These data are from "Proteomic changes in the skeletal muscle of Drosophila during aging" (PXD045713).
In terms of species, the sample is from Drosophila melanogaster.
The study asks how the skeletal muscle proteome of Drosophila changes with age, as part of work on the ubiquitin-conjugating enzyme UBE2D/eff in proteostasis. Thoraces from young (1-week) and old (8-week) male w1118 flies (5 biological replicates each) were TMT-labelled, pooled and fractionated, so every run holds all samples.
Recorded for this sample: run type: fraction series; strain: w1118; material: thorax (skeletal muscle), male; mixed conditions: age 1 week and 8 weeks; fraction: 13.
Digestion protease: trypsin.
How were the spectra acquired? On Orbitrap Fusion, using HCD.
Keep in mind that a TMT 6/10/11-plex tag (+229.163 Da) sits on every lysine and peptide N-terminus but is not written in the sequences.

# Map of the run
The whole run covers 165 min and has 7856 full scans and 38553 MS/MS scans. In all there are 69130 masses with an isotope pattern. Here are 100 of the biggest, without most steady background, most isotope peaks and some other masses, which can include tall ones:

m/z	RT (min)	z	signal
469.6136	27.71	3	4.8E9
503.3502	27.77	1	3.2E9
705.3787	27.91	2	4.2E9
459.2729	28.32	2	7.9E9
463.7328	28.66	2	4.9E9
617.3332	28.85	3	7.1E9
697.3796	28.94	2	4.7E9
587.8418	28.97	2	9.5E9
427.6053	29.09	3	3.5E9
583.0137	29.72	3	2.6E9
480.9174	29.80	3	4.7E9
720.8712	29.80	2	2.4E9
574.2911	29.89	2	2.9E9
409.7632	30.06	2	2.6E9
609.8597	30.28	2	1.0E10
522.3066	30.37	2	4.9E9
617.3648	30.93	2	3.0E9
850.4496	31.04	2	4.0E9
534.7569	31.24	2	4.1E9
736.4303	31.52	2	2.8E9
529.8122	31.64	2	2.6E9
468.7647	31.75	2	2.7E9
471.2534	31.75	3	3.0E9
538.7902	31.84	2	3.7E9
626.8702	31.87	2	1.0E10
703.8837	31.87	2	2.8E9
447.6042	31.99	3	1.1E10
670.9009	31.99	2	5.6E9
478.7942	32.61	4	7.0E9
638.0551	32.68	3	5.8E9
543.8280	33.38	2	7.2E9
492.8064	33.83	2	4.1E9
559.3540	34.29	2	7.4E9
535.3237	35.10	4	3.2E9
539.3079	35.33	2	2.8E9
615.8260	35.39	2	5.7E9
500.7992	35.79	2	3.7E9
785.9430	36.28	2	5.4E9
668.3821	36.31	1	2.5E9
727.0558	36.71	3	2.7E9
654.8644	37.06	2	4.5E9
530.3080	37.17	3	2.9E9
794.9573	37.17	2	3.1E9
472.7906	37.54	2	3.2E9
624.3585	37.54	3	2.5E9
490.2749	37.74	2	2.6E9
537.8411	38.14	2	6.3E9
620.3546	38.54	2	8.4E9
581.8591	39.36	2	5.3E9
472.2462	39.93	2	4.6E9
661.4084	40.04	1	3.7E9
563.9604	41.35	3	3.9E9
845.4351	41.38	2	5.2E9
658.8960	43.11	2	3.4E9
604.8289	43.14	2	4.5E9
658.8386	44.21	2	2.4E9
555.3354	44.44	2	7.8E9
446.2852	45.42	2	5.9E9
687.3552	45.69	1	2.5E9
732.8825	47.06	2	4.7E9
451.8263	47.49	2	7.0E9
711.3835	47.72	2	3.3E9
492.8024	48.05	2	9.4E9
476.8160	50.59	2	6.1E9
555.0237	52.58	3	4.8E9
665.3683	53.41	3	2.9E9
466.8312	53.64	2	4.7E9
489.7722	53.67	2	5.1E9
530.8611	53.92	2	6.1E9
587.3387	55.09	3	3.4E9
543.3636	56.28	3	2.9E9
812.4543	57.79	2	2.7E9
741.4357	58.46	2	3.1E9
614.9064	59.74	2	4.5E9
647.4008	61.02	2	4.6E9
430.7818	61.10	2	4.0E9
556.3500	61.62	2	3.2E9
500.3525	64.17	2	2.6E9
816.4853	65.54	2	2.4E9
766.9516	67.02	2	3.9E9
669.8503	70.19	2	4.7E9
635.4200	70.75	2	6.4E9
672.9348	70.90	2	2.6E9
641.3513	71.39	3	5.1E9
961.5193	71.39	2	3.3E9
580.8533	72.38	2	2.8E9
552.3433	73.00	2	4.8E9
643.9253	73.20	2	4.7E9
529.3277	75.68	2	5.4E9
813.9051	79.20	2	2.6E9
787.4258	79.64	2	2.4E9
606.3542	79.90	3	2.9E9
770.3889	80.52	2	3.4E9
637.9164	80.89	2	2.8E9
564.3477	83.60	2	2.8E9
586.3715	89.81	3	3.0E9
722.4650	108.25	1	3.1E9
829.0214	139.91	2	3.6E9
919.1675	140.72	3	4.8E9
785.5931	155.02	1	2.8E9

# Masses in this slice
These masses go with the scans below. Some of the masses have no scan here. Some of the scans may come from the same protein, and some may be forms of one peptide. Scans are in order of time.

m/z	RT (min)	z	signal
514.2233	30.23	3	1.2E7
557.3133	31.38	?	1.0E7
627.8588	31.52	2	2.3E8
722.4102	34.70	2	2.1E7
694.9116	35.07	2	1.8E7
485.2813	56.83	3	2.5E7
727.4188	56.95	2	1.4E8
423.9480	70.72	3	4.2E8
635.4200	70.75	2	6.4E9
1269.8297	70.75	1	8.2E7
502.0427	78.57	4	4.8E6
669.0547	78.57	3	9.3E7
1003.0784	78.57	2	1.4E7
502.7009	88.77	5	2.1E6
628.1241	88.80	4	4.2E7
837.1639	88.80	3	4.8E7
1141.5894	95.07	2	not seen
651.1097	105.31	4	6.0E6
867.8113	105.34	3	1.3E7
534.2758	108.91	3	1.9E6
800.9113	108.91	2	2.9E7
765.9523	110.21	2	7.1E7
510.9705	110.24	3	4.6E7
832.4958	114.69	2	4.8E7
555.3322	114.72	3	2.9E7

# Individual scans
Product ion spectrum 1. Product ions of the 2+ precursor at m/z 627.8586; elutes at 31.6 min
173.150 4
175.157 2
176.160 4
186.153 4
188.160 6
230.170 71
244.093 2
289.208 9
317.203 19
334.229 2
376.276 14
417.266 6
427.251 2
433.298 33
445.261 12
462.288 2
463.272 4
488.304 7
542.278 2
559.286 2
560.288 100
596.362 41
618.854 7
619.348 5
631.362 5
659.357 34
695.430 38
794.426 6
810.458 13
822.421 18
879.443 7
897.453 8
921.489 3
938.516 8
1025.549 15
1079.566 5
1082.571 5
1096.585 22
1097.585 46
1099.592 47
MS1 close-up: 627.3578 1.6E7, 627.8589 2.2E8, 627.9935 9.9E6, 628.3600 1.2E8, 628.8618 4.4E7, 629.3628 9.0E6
Fragment annotation: 376.28 -> y1+ +K | 433.30 -> y2+ +G | 596.36 -> y3+ +Y | 695.43 -> y4+ +V | 810.46 -> y5+ +D | 938.52 -> y6+ +Q | 317.20 -> b1+ +S | 445.26 -> b2+ +Q | 560.29 -> b3+ +D | 659.36 -> b4+ +V | 822.42 -> b5+ +Y | 879.44 -> b6+ +G | 921.49 -> y6-NH3+ | 427.25 -> b2-H2O+ | 542.28 -> b3-H2O+ | 289.21 -> a1+ | 417.27 -> a2+ | 631.36 -> a4+ | 794.43 -> a5+ | 618.85 -> parent-H2O++ | 619.35 -> parent-NH3++ | 244.09 -> int QD | 230.17 -> tag ion
Matches:
* SQDVYGK (confidence 0.99)
Source protein: Lipid storage droplet-2, isoform E (Lsd-2, X2JKC1)

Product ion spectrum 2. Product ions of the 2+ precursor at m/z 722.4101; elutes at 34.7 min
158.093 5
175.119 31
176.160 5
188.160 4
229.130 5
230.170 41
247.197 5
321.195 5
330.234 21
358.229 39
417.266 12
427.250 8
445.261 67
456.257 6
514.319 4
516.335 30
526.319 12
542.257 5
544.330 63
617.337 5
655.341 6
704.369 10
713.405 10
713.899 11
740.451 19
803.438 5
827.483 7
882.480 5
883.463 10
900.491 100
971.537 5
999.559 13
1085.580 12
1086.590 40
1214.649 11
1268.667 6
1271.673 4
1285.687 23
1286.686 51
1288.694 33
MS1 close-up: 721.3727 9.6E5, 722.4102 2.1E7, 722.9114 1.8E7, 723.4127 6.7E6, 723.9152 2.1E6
Fragment annotation: 175.12 -> y1+ +R | 617.34 -> y6+ | 704.37 -> y7+ +S | 803.44 -> y8+ +V | 900.49 -> y9+ +P | 999.56 -> y10+ +V | 1086.59 -> y11+ +S | 358.23 -> b1+ +Q | 445.26 -> b2+ +S | 544.33 -> b3+ +V | 740.45 -> b5+ +PV | 827.48 -> b6+ +S | 971.54 -> b8+ +GS | 1085.58 -> b9+ +N | 158.09 -> y1-NH3+ | 229.13 -> y2-NH3+ | 456.26 -> y4-NH3+ | 882.48 -> y9-H2O+ | 883.46 -> y9-NH3+ | 427.25 -> b2-H2O+ | 526.32 -> b3-H2O+ | 330.23 -> a1+ | 417.27 -> a2+ | 516.34 -> a3+ | 713.41 -> parent-H2O++ | 713.90 -> parent-NH3++ | 542.26 -> int PVSGSN | 230.17 -> tag ion
Matches:
* QSVPVSGSNLAR (confidence 0.99)
Source protein: LEM domain-containing protein Bocksbeutel (bocks, Q709R6)

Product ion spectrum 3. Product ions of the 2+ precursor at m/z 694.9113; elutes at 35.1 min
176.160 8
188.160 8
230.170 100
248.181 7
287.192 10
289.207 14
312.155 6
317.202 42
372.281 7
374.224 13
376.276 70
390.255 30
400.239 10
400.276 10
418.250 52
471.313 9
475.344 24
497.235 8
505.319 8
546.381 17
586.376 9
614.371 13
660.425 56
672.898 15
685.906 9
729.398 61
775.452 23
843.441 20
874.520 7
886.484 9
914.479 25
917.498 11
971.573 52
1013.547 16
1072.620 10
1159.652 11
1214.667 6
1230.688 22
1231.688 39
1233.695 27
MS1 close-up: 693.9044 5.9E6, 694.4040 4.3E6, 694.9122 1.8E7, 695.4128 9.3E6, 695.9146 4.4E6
Fragment annotation: 376.28 -> y1+ +K | 475.34 -> y2+ +V | 546.38 -> y3+ +A | 660.43 -> y4+ +N | 775.45 -> y5+ +D | 874.52 -> y6+ +V | 971.57 -> y7+ +P | 1072.62 -> y8+ +T | 317.20 -> b1+ +S | 418.25 -> b2+ +T | 614.37 -> b4+ +PV | 729.40 -> b5+ +D | 843.44 -> b6+ +N | 914.48 -> b7+ +A | 1013.55 -> b8+ +V | 400.24 -> b2-H2O+ | 289.21 -> a1+ | 390.26 -> a2+ | 586.38 -> a4+ | 886.48 -> a7+ | 685.91 -> parent-H2O++ | 312.16 -> int PVD | 497.24 -> int PVDNA | 230.17 -> tag ion
Matches:
* STPVDNAVK (confidence 0.99)
Source protein: RRP15-like protein (CG3817, Q9VFE6)

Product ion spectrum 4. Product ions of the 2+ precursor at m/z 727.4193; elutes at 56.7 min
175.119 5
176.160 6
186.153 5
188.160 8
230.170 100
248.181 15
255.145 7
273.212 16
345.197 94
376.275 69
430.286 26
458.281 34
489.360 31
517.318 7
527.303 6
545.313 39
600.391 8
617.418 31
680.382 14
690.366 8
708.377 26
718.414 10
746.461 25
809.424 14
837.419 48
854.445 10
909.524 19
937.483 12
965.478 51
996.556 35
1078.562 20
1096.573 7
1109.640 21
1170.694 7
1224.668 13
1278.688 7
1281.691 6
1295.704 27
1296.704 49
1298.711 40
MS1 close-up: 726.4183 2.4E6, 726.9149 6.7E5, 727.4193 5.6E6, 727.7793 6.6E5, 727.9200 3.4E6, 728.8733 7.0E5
Fragment annotation: 376.28 -> y1+ +K | 489.36 -> y2+ +L | 617.42 -> y3+ +Q | 746.46 -> y4+ +E | 909.52 -> y5+ +Y | 996.56 -> y6+ +S | 1109.64 -> y7+ +I | 345.20 -> b1+ +D | 458.28 -> b2+ +I | 545.31 -> b3+ +S | 708.38 -> b4+ +Y | 837.42 -> b5+ +E | 965.48 -> b6+ +Q | 1078.56 -> b7+ +L | 600.39 -> y3-NH3+ | 527.30 -> b3-H2O+ | 690.37 -> b4-H2O+ | 430.29 -> a2+ | 517.32 -> a3+ | 680.38 -> a4+ | 809.42 -> a5+ | 937.48 -> a6+ | 718.41 -> parent-H2O++ | 230.17 -> tag ion
Matches:
* DISYEQLK (confidence 0.99)
Source protein: RH02475p (Dmel\CG9394, Q9W2L6)

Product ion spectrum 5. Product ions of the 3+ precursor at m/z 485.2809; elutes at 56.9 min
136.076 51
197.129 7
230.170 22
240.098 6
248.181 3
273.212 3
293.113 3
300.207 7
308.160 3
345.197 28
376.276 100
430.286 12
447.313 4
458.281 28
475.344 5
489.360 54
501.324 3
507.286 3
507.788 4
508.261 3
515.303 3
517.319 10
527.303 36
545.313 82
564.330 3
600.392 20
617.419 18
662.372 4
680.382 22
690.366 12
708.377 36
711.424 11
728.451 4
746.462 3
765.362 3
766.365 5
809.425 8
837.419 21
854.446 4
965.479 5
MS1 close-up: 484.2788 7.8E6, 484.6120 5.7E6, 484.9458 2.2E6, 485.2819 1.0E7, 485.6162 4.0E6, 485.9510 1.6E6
Same neutral mass as scan 4, at another charge and at about the same time. The peaks in common include that scan's b3+, b4+, b5+, b6+, y1+, y2+, y3+ and y4+.
Fragment annotation: 376.28 -> y1+ +K | 489.36 -> y2+ +L | 617.42 -> y3+ +Q | 746.46 -> y4+ +E | 345.20 -> b1+ +D | 458.28 -> b2+ +I | 545.31 -> b3+ +S | 708.38 -> b4+ +Y | 837.42 -> b5+ +E | 965.48 -> b6+ +Q | 600.39 -> y3-NH3+ | 728.45 -> y4-H2O+ | 527.30 -> b3-H2O+ | 690.37 -> b4-H2O+ | 430.29 -> a2+ | 517.32 -> a3+ | 680.38 -> a4+ | 809.43 -> a5+ | 293.11 -> int YE | 136.08 -> Imm-Y | 230.17 -> tag ion
Matches:
* DISYEQLK (confidence 0.99)
Source protein: RH02475p (Dmel\CG9394, Q9W2L6)

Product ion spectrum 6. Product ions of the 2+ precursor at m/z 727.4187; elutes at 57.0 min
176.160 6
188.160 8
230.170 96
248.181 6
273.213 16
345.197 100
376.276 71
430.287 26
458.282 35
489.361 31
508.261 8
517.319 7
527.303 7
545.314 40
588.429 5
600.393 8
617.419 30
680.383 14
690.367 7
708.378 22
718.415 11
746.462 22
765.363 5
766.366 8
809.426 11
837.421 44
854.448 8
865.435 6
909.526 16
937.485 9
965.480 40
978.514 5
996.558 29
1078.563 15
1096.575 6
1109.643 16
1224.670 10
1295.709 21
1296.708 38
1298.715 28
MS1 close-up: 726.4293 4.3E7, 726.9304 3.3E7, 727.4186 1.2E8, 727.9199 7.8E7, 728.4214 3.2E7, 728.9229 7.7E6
The same precursor as scan 4 and at about the same time. The peaks in common include scan 4's b7+, y1+, y2+, y3+, y4+, y5+, y6+ and y7+.
Fragment annotation: 376.28 -> y1+ +K | 489.36 -> y2+ +L | 617.42 -> y3+ +Q | 746.46 -> y4+ +E | 909.53 -> y5+ +Y | 996.56 -> y6+ +S | 1109.64 -> y7+ +I | 345.20 -> b1+ +D | 458.28 -> b2+ +I | 545.31 -> b3+ +S | 708.38 -> b4+ +Y | 837.42 -> b5+ +E | 965.48 -> b6+ +Q | 1078.56 -> b7+ +L | 600.39 -> y3-NH3+ | 527.30 -> b3-H2O+ | 690.37 -> b4-H2O+ | 430.29 -> a2+ | 517.32 -> a3+ | 680.38 -> a4+ | 809.43 -> a5+ | 937.49 -> a6+ | 718.42 -> parent-H2O++ | 230.17 -> tag ion
Matches:
* DISYEQLK (confidence 0.99)
Source protein: RH02475p (Dmel\CG9394, Q9W2L6)

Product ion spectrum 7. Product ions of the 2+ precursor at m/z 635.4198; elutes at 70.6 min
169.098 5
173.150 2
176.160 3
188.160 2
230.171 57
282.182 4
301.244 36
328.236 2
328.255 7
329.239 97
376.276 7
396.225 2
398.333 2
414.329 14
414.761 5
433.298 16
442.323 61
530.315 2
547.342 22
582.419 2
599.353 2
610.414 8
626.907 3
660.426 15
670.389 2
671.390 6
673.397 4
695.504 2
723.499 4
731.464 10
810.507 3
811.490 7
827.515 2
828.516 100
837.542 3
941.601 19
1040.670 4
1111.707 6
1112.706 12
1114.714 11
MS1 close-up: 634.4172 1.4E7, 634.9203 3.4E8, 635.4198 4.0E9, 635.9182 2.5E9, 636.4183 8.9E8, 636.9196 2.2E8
Fragment annotation: 376.28 -> y1+ +K | 433.30 -> y2+ +G | 547.34 -> y3+ +N | 660.43 -> y4+ +L | 731.46 -> y5+ +A | 828.52 -> y6+ +P | 414.76 -> y6++ | 941.60 -> y7+ +I | 329.24 -> b1+ +V | 442.32 -> b2+ +I | 610.41 -> b4+ +PA | 723.50 -> b5+ +L | 837.54 -> b6+ +N | 530.32 -> y3-NH3+ | 811.49 -> y6-NH3+ | 301.24 -> a1+ | 414.33 -> a2+ | 582.42 -> a4+ | 695.50 -> a5+ | 626.91 -> parent-NH3++ | 169.10 -> int PA | 282.18 -> int IPA | 396.23 -> int PALN | 230.17 -> tag ion
Matches:
* VIPALNGK (confidence 0.99)
Source protein: Glyceraldehyde-3-phosphate dehydrogenase 2 (Gapdh2, P07487) (or a close relative)

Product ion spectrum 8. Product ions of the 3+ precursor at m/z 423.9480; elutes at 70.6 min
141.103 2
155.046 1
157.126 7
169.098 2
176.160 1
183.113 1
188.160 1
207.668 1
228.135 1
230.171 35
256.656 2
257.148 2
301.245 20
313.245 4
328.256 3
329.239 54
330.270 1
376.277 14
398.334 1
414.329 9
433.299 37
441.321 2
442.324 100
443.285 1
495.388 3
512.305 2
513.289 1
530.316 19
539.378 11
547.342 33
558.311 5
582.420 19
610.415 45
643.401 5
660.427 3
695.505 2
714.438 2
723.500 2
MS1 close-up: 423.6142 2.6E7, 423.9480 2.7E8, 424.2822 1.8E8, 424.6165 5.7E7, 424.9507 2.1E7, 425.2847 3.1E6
Same neutral mass as scan 7, in a different charge state and at about the same time. Recurring here: that scan's b1+, b2+, b4+, b5+, y1+, y2+, y3+ and y4+.
Fragment annotation: 376.28 -> y1+ +K | 433.30 -> y2+ +G | 547.34 -> y3+ +N | 660.43 -> y4+ +L | 329.24 -> b1+ +V | 442.32 -> b2+ +I | 539.38 -> b3+ +P | 610.42 -> b4+ +A | 723.50 -> b5+ +L | 530.32 -> y3-NH3+ | 643.40 -> y4-NH3+ | 714.44 -> y5-NH3+ | 301.25 -> a1+ | 414.33 -> a2+ | 582.42 -> a4+ | 695.51 -> a5+ | 141.10 -> int PA-CO | 169.10 -> int PA | 228.14 -> int LN | 230.17 -> tag ion
Matches:
* VIPALNGK (confidence 0.99)
Source protein: Glyceraldehyde-3-phosphate dehydrogenase 2 (Gapdh2, P07487) (or a close relative)

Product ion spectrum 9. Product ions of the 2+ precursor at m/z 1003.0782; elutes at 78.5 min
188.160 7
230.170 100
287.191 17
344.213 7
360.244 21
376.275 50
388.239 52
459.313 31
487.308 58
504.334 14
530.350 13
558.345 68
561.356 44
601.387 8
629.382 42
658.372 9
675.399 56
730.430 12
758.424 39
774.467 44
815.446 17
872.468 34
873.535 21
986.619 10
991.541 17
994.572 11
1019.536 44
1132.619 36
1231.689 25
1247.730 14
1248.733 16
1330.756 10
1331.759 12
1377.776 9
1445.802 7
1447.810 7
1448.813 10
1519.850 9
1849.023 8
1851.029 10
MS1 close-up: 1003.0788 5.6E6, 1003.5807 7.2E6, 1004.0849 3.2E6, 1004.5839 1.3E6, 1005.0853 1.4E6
Fragment annotation: 376.28 -> y1+ +K | 504.33 -> y2+ +Q | 561.36 -> y3+ +G | 675.40 -> y4+ +N | 774.47 -> y5+ +V | 873.54 -> y6+ +V | 986.62 -> y7+ +L | 1247.73 -> y10+ +GGF | 1447.81 -> y12+ +AE | 287.19 -> b1+ +G | 388.24 -> b2+ +T | 487.31 -> b3+ +V | 558.35 -> b4+ +A | 629.38 -> b5+ +A | 758.42 -> b6+ +E | 815.45 -> b7+ +G | 872.47 -> b8+ +G | 1019.54 -> b9+ +F | 1132.62 -> b10+ +L | 1231.69 -> b11+ +V | 1330.76 -> b12+ +V | 658.37 -> y4-NH3+ | 360.24 -> a2+ | 459.31 -> a3+ | 530.35 -> a4+ | 601.39 -> a5+ | 730.43 -> a6+ | 991.54 -> a9+ | 994.57 -> parent-NH3++ | 230.17 -> tag ion | 1248.73 -> y10+ isotope | 1331.76 -> b12+ isotope | 1448.81 -> y12+ isotope
Matches:
* GTVAAEGGFLVVNGQK (confidence 0.99)
Source protein: Glyceraldehyde-3-phosphate dehydrogenase 2 (Gapdh2, P07487) (or a close relative)

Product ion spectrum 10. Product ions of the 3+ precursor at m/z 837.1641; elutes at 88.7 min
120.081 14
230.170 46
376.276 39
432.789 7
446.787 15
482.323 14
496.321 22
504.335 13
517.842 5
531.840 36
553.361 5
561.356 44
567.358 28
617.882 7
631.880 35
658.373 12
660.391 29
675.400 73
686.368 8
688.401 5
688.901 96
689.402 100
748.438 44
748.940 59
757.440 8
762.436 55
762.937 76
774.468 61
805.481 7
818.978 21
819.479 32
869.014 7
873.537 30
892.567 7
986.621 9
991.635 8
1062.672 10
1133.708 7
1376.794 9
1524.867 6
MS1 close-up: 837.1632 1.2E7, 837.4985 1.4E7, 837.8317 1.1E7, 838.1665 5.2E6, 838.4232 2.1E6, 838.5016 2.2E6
Against scan 9, this peptide measures about 504.33 Da heavier. Shared peaks include scan 9's y1+, y2+, y3+, y4+, y5+, y6+ and y7+. Moved by the same mass: that scan's b2+ to 892.57 (b4+ here), b3+ to 991.64 (b5+ here), b4+ to 1062.67 (b6+ here), b5+ to 1133.71 (b7+ here), b8+ to 1376.79 (b10+ here).
Fragment annotation: 376.28 -> y1+ +K | 504.34 -> y2+ +Q | 561.36 -> y3+ +G | 675.40 -> y4+ +N | 774.47 -> y5+ +V | 873.54 -> y6+ +V | 986.62 -> y7+ +L | 892.57 -> b4+ | 446.79 -> b4++ | 991.64 -> b5+ +V | 496.32 -> b5++ | 1062.67 -> b6+ +A | 531.84 -> b6++ | 1133.71 -> b7+ +A | 567.36 -> b7++ | 631.88 -> b8++ +E | 660.39 -> b9++ +G | 1376.79 -> b10+ +G | 688.90 -> b10++ | 762.44 -> b11++ +F | 818.98 -> b12++ +L | 658.37 -> y4-NH3+ | 757.44 -> y5-NH3+ | 120.08 -> Imm-F | 230.17 -> tag ion | 689.40 -> b10++ isotope | 762.94 -> b11++ isotope | 819.48 -> b12++ isotope
Matches:
* FKGTVAAEGGFLVVNGQK (confidence 0.99)
Source protein: Glyceraldehyde-3-phosphate dehydrogenase 2 (Gapdh2, P07487) (or a close relative)

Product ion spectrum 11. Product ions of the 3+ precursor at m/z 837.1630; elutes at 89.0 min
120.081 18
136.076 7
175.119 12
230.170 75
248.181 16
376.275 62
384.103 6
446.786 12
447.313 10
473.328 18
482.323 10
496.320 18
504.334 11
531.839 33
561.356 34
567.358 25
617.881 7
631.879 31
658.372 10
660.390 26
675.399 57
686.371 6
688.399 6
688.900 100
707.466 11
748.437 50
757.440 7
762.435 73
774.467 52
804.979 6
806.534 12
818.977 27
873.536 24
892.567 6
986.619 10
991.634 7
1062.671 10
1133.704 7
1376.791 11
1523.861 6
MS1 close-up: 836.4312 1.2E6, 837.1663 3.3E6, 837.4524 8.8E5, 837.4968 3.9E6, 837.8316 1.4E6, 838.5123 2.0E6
Same precursor as scan 10 and at about the same time. The peaks in common include scan 10's b12++, y1+, y2+, y3+, y4+, y5+, y6+ and y7+.
Fragment annotation: 376.28 -> y1+ +K | 504.33 -> y2+ +Q | 561.36 -> y3+ +G | 675.40 -> y4+ +N | 774.47 -> y5+ +V | 873.54 -> y6+ +V | 986.62 -> y7+ +L | 892.57 -> b4+ | 446.79 -> b4++ | 991.63 -> b5+ +V | 496.32 -> b5++ | 1062.67 -> b6+ +A | 531.84 -> b6++ | 1133.70 -> b7+ +A | 567.36 -> b7++ | 631.88 -> b8++ +E | 660.39 -> b9++ +G | 1376.79 -> b10+ +G | 688.90 -> b10++ | 1523.86 -> b11+ +F | 762.44 -> b11++ | 818.98 -> b12++ +L | 658.37 -> y4-NH3+ | 757.44 -> y5-NH3+ | 120.08 -> Imm-F | 230.17 -> tag ion
Matches:
* FKGTVAAEGGFLVVNGQK (confidence 0.99)
Source protein: Glyceraldehyde-3-phosphate dehydrogenase 2 (Gapdh2, P07487) (or a close relative)

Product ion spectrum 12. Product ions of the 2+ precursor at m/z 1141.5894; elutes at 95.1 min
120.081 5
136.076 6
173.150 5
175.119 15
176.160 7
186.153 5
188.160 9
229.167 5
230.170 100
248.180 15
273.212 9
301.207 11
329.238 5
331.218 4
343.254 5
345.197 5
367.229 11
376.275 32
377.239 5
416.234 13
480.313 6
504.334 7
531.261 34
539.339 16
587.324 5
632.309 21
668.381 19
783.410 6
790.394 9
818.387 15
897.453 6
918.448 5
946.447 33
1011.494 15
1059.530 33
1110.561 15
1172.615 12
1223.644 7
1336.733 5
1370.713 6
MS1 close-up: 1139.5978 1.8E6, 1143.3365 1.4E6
Fragment annotation: 376.28 -> y1+ +K | 539.34 -> y2+ +Y | 668.38 -> y3+ +E | 783.41 -> y4+ +D | 897.45 -> y5+ +N | 1011.49 -> y6+ +N | 1110.56 -> y7+ +V | 1223.64 -> y8+ +I | 1336.73 -> y9+ +L | 301.21 -> b1+ +A | 416.23 -> b2+ +D | 531.26 -> b3+ +D | 632.31 -> b4+ +T | 818.39 -> b5+ +W | 946.45 -> b6+ +Q | 1059.53 -> b7+ +L | 1172.62 -> b8+ +I | 273.21 -> a1+ | 790.39 -> a5+ | 918.45 -> a6+ | 136.08 -> Imm-Y | 230.17 -> tag ion
Matches:
* ADDTWQLIVNNDEYK (confidence 0.99)
Source protein: Protein spaetzle (spz, P48607)

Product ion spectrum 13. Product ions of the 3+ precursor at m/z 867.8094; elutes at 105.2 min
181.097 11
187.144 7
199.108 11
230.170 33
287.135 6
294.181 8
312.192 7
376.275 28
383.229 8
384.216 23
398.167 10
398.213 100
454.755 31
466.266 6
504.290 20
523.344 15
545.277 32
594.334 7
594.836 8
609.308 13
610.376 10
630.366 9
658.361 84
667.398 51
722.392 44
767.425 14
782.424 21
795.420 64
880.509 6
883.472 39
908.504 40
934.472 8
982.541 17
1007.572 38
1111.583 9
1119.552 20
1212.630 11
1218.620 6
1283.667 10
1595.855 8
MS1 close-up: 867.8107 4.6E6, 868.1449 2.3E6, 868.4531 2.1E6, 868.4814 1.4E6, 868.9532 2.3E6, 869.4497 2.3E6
Fragment annotation: 376.28 -> y1+ +K | 523.34 -> y2+ +F | 610.38 -> y3+ +S | 667.40 -> y4+ +G | 782.42 -> y5+ +D | 883.47 -> y6+ +T | 982.54 -> y7+ +V | 1111.58 -> y8+ +E | 1212.63 -> y9+ +T | 1283.67 -> y10+ +A | 545.28 -> b3+ +EGE | 658.36 -> b4+ +L | 795.42 -> b5+ +H | 398.21 -> b5++ | 908.50 -> b6+ +I | 454.76 -> b6++ | 1007.57 -> b7+ +V | 504.29 -> b7++ | 594.33 -> b9-H2O++ | 630.37 -> a4+ | 767.43 -> a5+ | 880.51 -> a6+ | 181.10 -> int PT-H2O | 199.11 -> int PT | 294.18 -> int PTI-H2O | 312.19 -> int PTI | 383.23 -> int PTIA | 230.17 -> tag ion | 594.84 -> b9-H2O++ isotope
Matches:
* EGELHIVPTIATEVTDGSFK (confidence 0.99)
Source protein: Gram-negative bacteria-binding protein 2 (GNBP2, Q9VVR4)

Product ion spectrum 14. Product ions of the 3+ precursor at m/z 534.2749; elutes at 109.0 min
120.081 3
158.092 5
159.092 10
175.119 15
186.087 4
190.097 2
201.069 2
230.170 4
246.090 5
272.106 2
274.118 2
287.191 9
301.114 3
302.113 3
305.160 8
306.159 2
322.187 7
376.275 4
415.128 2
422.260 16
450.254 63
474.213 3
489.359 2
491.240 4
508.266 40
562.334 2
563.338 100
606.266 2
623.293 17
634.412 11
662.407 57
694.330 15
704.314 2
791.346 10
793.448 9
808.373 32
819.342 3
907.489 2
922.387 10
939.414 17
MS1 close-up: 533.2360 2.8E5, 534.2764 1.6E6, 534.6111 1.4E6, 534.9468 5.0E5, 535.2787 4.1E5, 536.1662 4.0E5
Fragment annotation: 175.12 -> y1+ +R | 322.19 -> y2+ +F | 508.27 -> y3+ +W | 623.29 -> y4+ +D | 694.33 -> y5+ +A | 808.37 -> y6+ +N | 939.41 -> y7+ +M | 287.19 -> b1+ +G | 450.25 -> b2+ +Y | 563.34 -> b3+ +L | 662.41 -> b4+ +V | 793.45 -> b5+ +M | 907.49 -> b6+ +N | 158.09 -> y1-NH3+ | 305.16 -> y2-NH3+ | 491.24 -> y3-NH3+ | 606.27 -> y4-NH3+ | 791.35 -> y6-NH3+ | 922.39 -> y7-NH3+ | 422.26 -> a2+ | 634.41 -> a4+ | 186.09 -> int NA | 246.09 -> int MN | 274.12 -> int DW-CO | 301.11 -> int NAD | 302.11 -> int DW | 120.08 -> Imm-F | 159.09 -> Imm-W | 230.17 -> tag ion
Matches:
* GYLVMNADWFR (confidence 0.99)
Source protein: Bleomycin hydrolase (Dmel\CG1440, X2JEJ0)

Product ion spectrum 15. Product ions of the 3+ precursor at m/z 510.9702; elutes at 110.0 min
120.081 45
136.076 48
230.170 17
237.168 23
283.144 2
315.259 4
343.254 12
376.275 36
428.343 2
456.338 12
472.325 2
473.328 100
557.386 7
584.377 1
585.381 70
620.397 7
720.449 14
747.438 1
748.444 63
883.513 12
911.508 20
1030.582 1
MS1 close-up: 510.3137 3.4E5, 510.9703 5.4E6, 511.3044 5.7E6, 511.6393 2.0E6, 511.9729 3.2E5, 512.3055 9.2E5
Fragment annotation: 376.28 -> y1+ +K | 473.33 -> y2+ +P | 237.17 -> y2++ | 620.40 -> y3+ +F | 343.25 -> b1+ +L | 456.34 -> b2+ +L | 585.38 -> b3+ +E | 748.44 -> b4+ +Y | 911.51 -> b5+ +Y | 315.26 -> a1+ | 428.34 -> a2+ | 557.39 -> a3+ | 720.45 -> a4+ | 883.51 -> a5+ | 120.08 -> Imm-F | 136.08 -> Imm-Y | 230.17 -> tag ion
Matches:
* LLEYYFPK (confidence 0.99)
Source protein: Lipid storage droplet-2, isoform E (Lsd-2, X2JKC1)

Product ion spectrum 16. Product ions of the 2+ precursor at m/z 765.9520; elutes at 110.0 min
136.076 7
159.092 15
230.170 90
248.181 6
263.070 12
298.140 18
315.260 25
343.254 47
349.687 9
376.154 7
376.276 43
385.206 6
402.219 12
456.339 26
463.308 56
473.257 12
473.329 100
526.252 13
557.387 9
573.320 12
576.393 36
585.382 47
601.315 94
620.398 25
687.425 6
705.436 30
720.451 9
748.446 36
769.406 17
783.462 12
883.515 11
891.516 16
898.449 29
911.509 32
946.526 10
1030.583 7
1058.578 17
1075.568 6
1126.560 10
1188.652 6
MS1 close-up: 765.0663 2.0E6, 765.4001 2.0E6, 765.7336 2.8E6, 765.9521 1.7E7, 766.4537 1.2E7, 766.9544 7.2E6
The same neutral mass as scan 15, in a different charge state and at about the same time. The peaks in common include that scan's b1+, b2+, b3+, b4+, b5+, y1+, y2+ and y3+.
Fragment annotation: 376.28 -> y1+ +K | 473.33 -> y2+ +P | 620.40 -> y3+ +F | 783.46 -> y4+ +Y | 946.53 -> y5+ +Y | 1075.57 -> y6+ +E | 1188.65 -> y7+ +L | 343.25 -> b1+ +L | 456.34 -> b2+ +L | 585.38 -> b3+ +E | 748.45 -> b4+ +Y | 911.51 -> b5+ +Y | 1058.58 -> b6+ +F | 315.26 -> a1+ | 557.39 -> a3+ | 720.45 -> a4+ | 883.52 -> a5+ | 1030.58 -> a6+ | 136.08 -> Imm-Y | 230.17 -> tag ion
Matches:
* LLEYYFPK (confidence 0.99)
Source protein: Lipid storage droplet-2, isoform E (Lsd-2, X2JKC1)

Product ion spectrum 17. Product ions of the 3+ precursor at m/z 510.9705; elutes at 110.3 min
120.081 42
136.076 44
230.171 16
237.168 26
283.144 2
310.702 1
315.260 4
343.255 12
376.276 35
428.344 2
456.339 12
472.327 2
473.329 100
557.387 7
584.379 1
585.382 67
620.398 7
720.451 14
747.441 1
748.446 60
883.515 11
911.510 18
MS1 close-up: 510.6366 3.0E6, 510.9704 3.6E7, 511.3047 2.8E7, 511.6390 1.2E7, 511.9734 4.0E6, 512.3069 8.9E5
The same neutral mass as scan 16, at another charge and at about the same time. The peaks in common include that scan's b1+, b2+, b3+, b4+, b5+, y1+, y2+ and y3+.
Fragment annotation: 376.28 -> y1+ +K | 473.33 -> y2+ +P | 237.17 -> y2++ | 620.40 -> y3+ +F | 310.70 -> y3++ | 343.26 -> b1+ +L | 456.34 -> b2+ +L | 585.38 -> b3+ +E | 748.45 -> b4+ +Y | 911.51 -> b5+ +Y | 315.26 -> a1+ | 428.34 -> a2+ | 557.39 -> a3+ | 720.45 -> a4+ | 883.52 -> a5+ | 120.08 -> Imm-F | 136.08 -> Imm-Y | 230.17 -> tag ion
Matches:
* LLEYYFPK (confidence 0.99)
Source protein: Lipid storage droplet-2, isoform E (Lsd-2, X2JKC1)

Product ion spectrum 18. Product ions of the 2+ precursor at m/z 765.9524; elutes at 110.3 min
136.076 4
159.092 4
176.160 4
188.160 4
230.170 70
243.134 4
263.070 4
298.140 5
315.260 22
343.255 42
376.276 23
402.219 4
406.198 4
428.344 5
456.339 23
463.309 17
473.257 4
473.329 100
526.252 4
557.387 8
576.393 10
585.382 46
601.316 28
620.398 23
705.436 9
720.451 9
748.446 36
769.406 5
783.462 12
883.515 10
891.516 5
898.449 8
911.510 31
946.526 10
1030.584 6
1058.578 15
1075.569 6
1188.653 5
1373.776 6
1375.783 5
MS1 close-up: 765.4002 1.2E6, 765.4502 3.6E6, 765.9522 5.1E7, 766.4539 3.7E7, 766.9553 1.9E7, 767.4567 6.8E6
Same neutral mass as scan 17, in a different charge state and at about the same time. The peaks in common include that scan's b1+, b2+, b3+, b4+, b5+, y1+, y2+ and y3+.
Fragment annotation: 376.28 -> y1+ +K | 473.33 -> y2+ +P | 620.40 -> y3+ +F | 783.46 -> y4+ +Y | 946.53 -> y5+ +Y | 1075.57 -> y6+ +E | 1188.65 -> y7+ +L | 343.26 -> b1+ +L | 456.34 -> b2+ +L | 585.38 -> b3+ +E | 748.45 -> b4+ +Y | 911.51 -> b5+ +Y | 1058.58 -> b6+ +F | 315.26 -> a1+ | 428.34 -> a2+ | 557.39 -> a3+ | 720.45 -> a4+ | 883.52 -> a5+ | 1030.58 -> a6+ | 243.13 -> int LE | 406.20 -> int LEY | 136.08 -> Imm-Y | 230.17 -> tag ion
Matches:
* LLEYYFPK (confidence 0.99)
Source protein: Lipid storage droplet-2, isoform E (Lsd-2, X2JKC1)

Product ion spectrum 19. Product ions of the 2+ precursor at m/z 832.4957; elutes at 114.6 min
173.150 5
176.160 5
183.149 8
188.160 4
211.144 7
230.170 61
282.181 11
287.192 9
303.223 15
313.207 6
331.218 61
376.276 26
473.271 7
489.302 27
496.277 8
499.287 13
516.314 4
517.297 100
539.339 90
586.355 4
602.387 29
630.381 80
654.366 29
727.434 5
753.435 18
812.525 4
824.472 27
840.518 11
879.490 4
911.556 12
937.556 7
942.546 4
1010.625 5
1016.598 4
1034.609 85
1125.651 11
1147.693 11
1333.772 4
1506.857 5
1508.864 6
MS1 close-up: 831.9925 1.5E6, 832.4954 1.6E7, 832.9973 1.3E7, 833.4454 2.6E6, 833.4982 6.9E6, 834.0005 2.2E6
Fragment annotation: 376.28 -> y1+ +K | 539.34 -> y2+ +Y | 654.37 -> y3+ +D | 753.44 -> y4+ +V | 824.47 -> y5+ +A | 937.56 -> y6+ +I | 1034.61 -> y7+ +P | 1147.69 -> y8+ +L | 1333.77 -> y9+ +W | 331.22 -> b1+ +T | 517.30 -> b2+ +W | 630.38 -> b3+ +L | 727.43 -> b4+ +P | 840.52 -> b5+ +I | 911.56 -> b6+ +A | 1010.63 -> b7+ +V | 1125.65 -> b8+ +D | 1016.60 -> y7-H2O+ | 499.29 -> b2-H2O+ | 303.22 -> a1+ | 489.30 -> a2+ | 602.39 -> a3+ | 812.53 -> a5+ | 183.15 -> int LP-CO | 211.14 -> int LP | 282.18 -> int PIA | 496.28 -> int PIAVD | 230.17 -> tag ion
Matches:
* TWLPIAVDYK (confidence 0.99)
Source protein: alpha-glucosidase (Mal-A5, Q5U124)

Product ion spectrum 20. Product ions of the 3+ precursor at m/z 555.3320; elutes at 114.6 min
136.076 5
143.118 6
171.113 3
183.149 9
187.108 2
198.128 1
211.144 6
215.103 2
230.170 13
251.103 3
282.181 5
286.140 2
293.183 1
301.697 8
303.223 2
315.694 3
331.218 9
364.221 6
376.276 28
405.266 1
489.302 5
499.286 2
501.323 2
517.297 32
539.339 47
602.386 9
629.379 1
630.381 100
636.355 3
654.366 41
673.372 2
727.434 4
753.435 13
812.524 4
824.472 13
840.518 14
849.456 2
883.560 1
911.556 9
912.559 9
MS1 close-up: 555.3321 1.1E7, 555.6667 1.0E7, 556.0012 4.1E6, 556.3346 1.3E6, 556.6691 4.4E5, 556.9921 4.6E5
The same neutral mass as scan 19, in a different charge state and at about the same time. Shared peaks include that scan's b4+, b5+, b6+, y1+, y2+, y3+, y4+ and y5+.
Fragment annotation: 376.28 -> y1+ +K | 539.34 -> y2+ +Y | 654.37 -> y3+ +D | 753.44 -> y4+ +V | 824.47 -> y5+ +A | 331.22 -> b1+ +T | 517.30 -> b2+ +W | 630.38 -> b3+ +L | 727.43 -> b4+ +P | 840.52 -> b5+ +I | 911.56 -> b6+ +A | 636.36 -> y3-H2O+ | 499.29 -> b2-H2O+ | 303.22 -> a1+ | 489.30 -> a2+ | 602.39 -> a3+ | 812.52 -> a5+ | 883.56 -> a6+ | 143.12 -> int AV-CO | 171.11 -> int AV | 183.15 -> int LP-CO | 187.11 -> int VD-CO | 211.14 -> int LP | 215.10 -> int VD | 282.18 -> int PIA | 286.14 -> int AVD | 136.08 -> Imm-Y | 230.17 -> tag ion | 912.56 -> b6+ isotope
Matches:
* TWLPIAVDYK (confidence 0.99)
Source protein: alpha-glucosidase (Mal-A5, Q5U124)

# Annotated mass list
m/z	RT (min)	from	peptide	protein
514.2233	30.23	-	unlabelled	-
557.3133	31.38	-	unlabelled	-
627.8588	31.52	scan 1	SQDVYGK	Lsd-2
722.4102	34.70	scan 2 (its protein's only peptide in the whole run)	QSVPVSGSNLAR	bocks (rests on one peptide)
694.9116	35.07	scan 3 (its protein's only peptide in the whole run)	STPVDNAVK	CG3817 (rests on one peptide)
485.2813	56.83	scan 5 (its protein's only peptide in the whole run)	DISYEQLK	RH02475p (Q9W2L6) (rests on one peptide)
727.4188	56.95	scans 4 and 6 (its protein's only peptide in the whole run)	DISYEQLK	RH02475p (Q9W2L6) (rests on one peptide)
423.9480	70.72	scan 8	VIPALNGK	Gapdh2 (or a close relative)
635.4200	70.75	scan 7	VIPALNGK	Gapdh2 (or a close relative)
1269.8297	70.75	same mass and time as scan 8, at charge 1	VIPALNGK	Gapdh2 (or a close relative)
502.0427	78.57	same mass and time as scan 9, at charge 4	GTVAAEGGFLVVNGQK	Gapdh2 (or a close relative)
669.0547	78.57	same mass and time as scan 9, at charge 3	GTVAAEGGFLVVNGQK	Gapdh2 (or a close relative)
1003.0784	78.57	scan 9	GTVAAEGGFLVVNGQK	Gapdh2 (or a close relative)
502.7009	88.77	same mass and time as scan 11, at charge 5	FKGTVAAEGGFLVVNGQK	Gapdh2 (or a close relative)
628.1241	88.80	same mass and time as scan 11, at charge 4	FKGTVAAEGGFLVVNGQK	Gapdh2 (or a close relative)
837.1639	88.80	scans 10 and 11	FKGTVAAEGGFLVVNGQK	Gapdh2 (or a close relative)
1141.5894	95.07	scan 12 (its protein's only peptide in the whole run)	ADDTWQLIVNNDEYK	spz (rests on one peptide)
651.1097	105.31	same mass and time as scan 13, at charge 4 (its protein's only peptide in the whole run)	EGELHIVPTIATEVTDGSFK	GNBP2 (rests on one peptide)
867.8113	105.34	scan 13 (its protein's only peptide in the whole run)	EGELHIVPTIATEVTDGSFK	GNBP2 (rests on one peptide)
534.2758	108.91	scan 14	GYLVMNADWFR	Bleomycin hydrolase (X2JEJ0)
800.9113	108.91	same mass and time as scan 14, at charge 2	GYLVMNADWFR	Bleomycin hydrolase (X2JEJ0)
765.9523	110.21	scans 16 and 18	LLEYYFPK	Lsd-2
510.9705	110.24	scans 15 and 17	LLEYYFPK	Lsd-2
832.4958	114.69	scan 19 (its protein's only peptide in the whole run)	TWLPIAVDYK	Mal-A5 (rests on one peptide)
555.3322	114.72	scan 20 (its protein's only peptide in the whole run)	TWLPIAVDYK	Mal-A5 (rests on one peptide)

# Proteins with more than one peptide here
- Scans 1, 15, 16, 17 and 18: 2 peptides of Lipid storage droplet-2, isoform E (Lsd-2, X2JKC1). These scans cover residues 56-62 and 194-201 of its 335 residues.
- Scans 7, 8, 9, 10 and 11: 3 peptides of Glyceraldehyde-3-phosphate dehydrogenase 2 (Gapdh2, P07487). These scans cover residues 53-70 and 217-224 of its 332 residues. Each could also come from a close relative.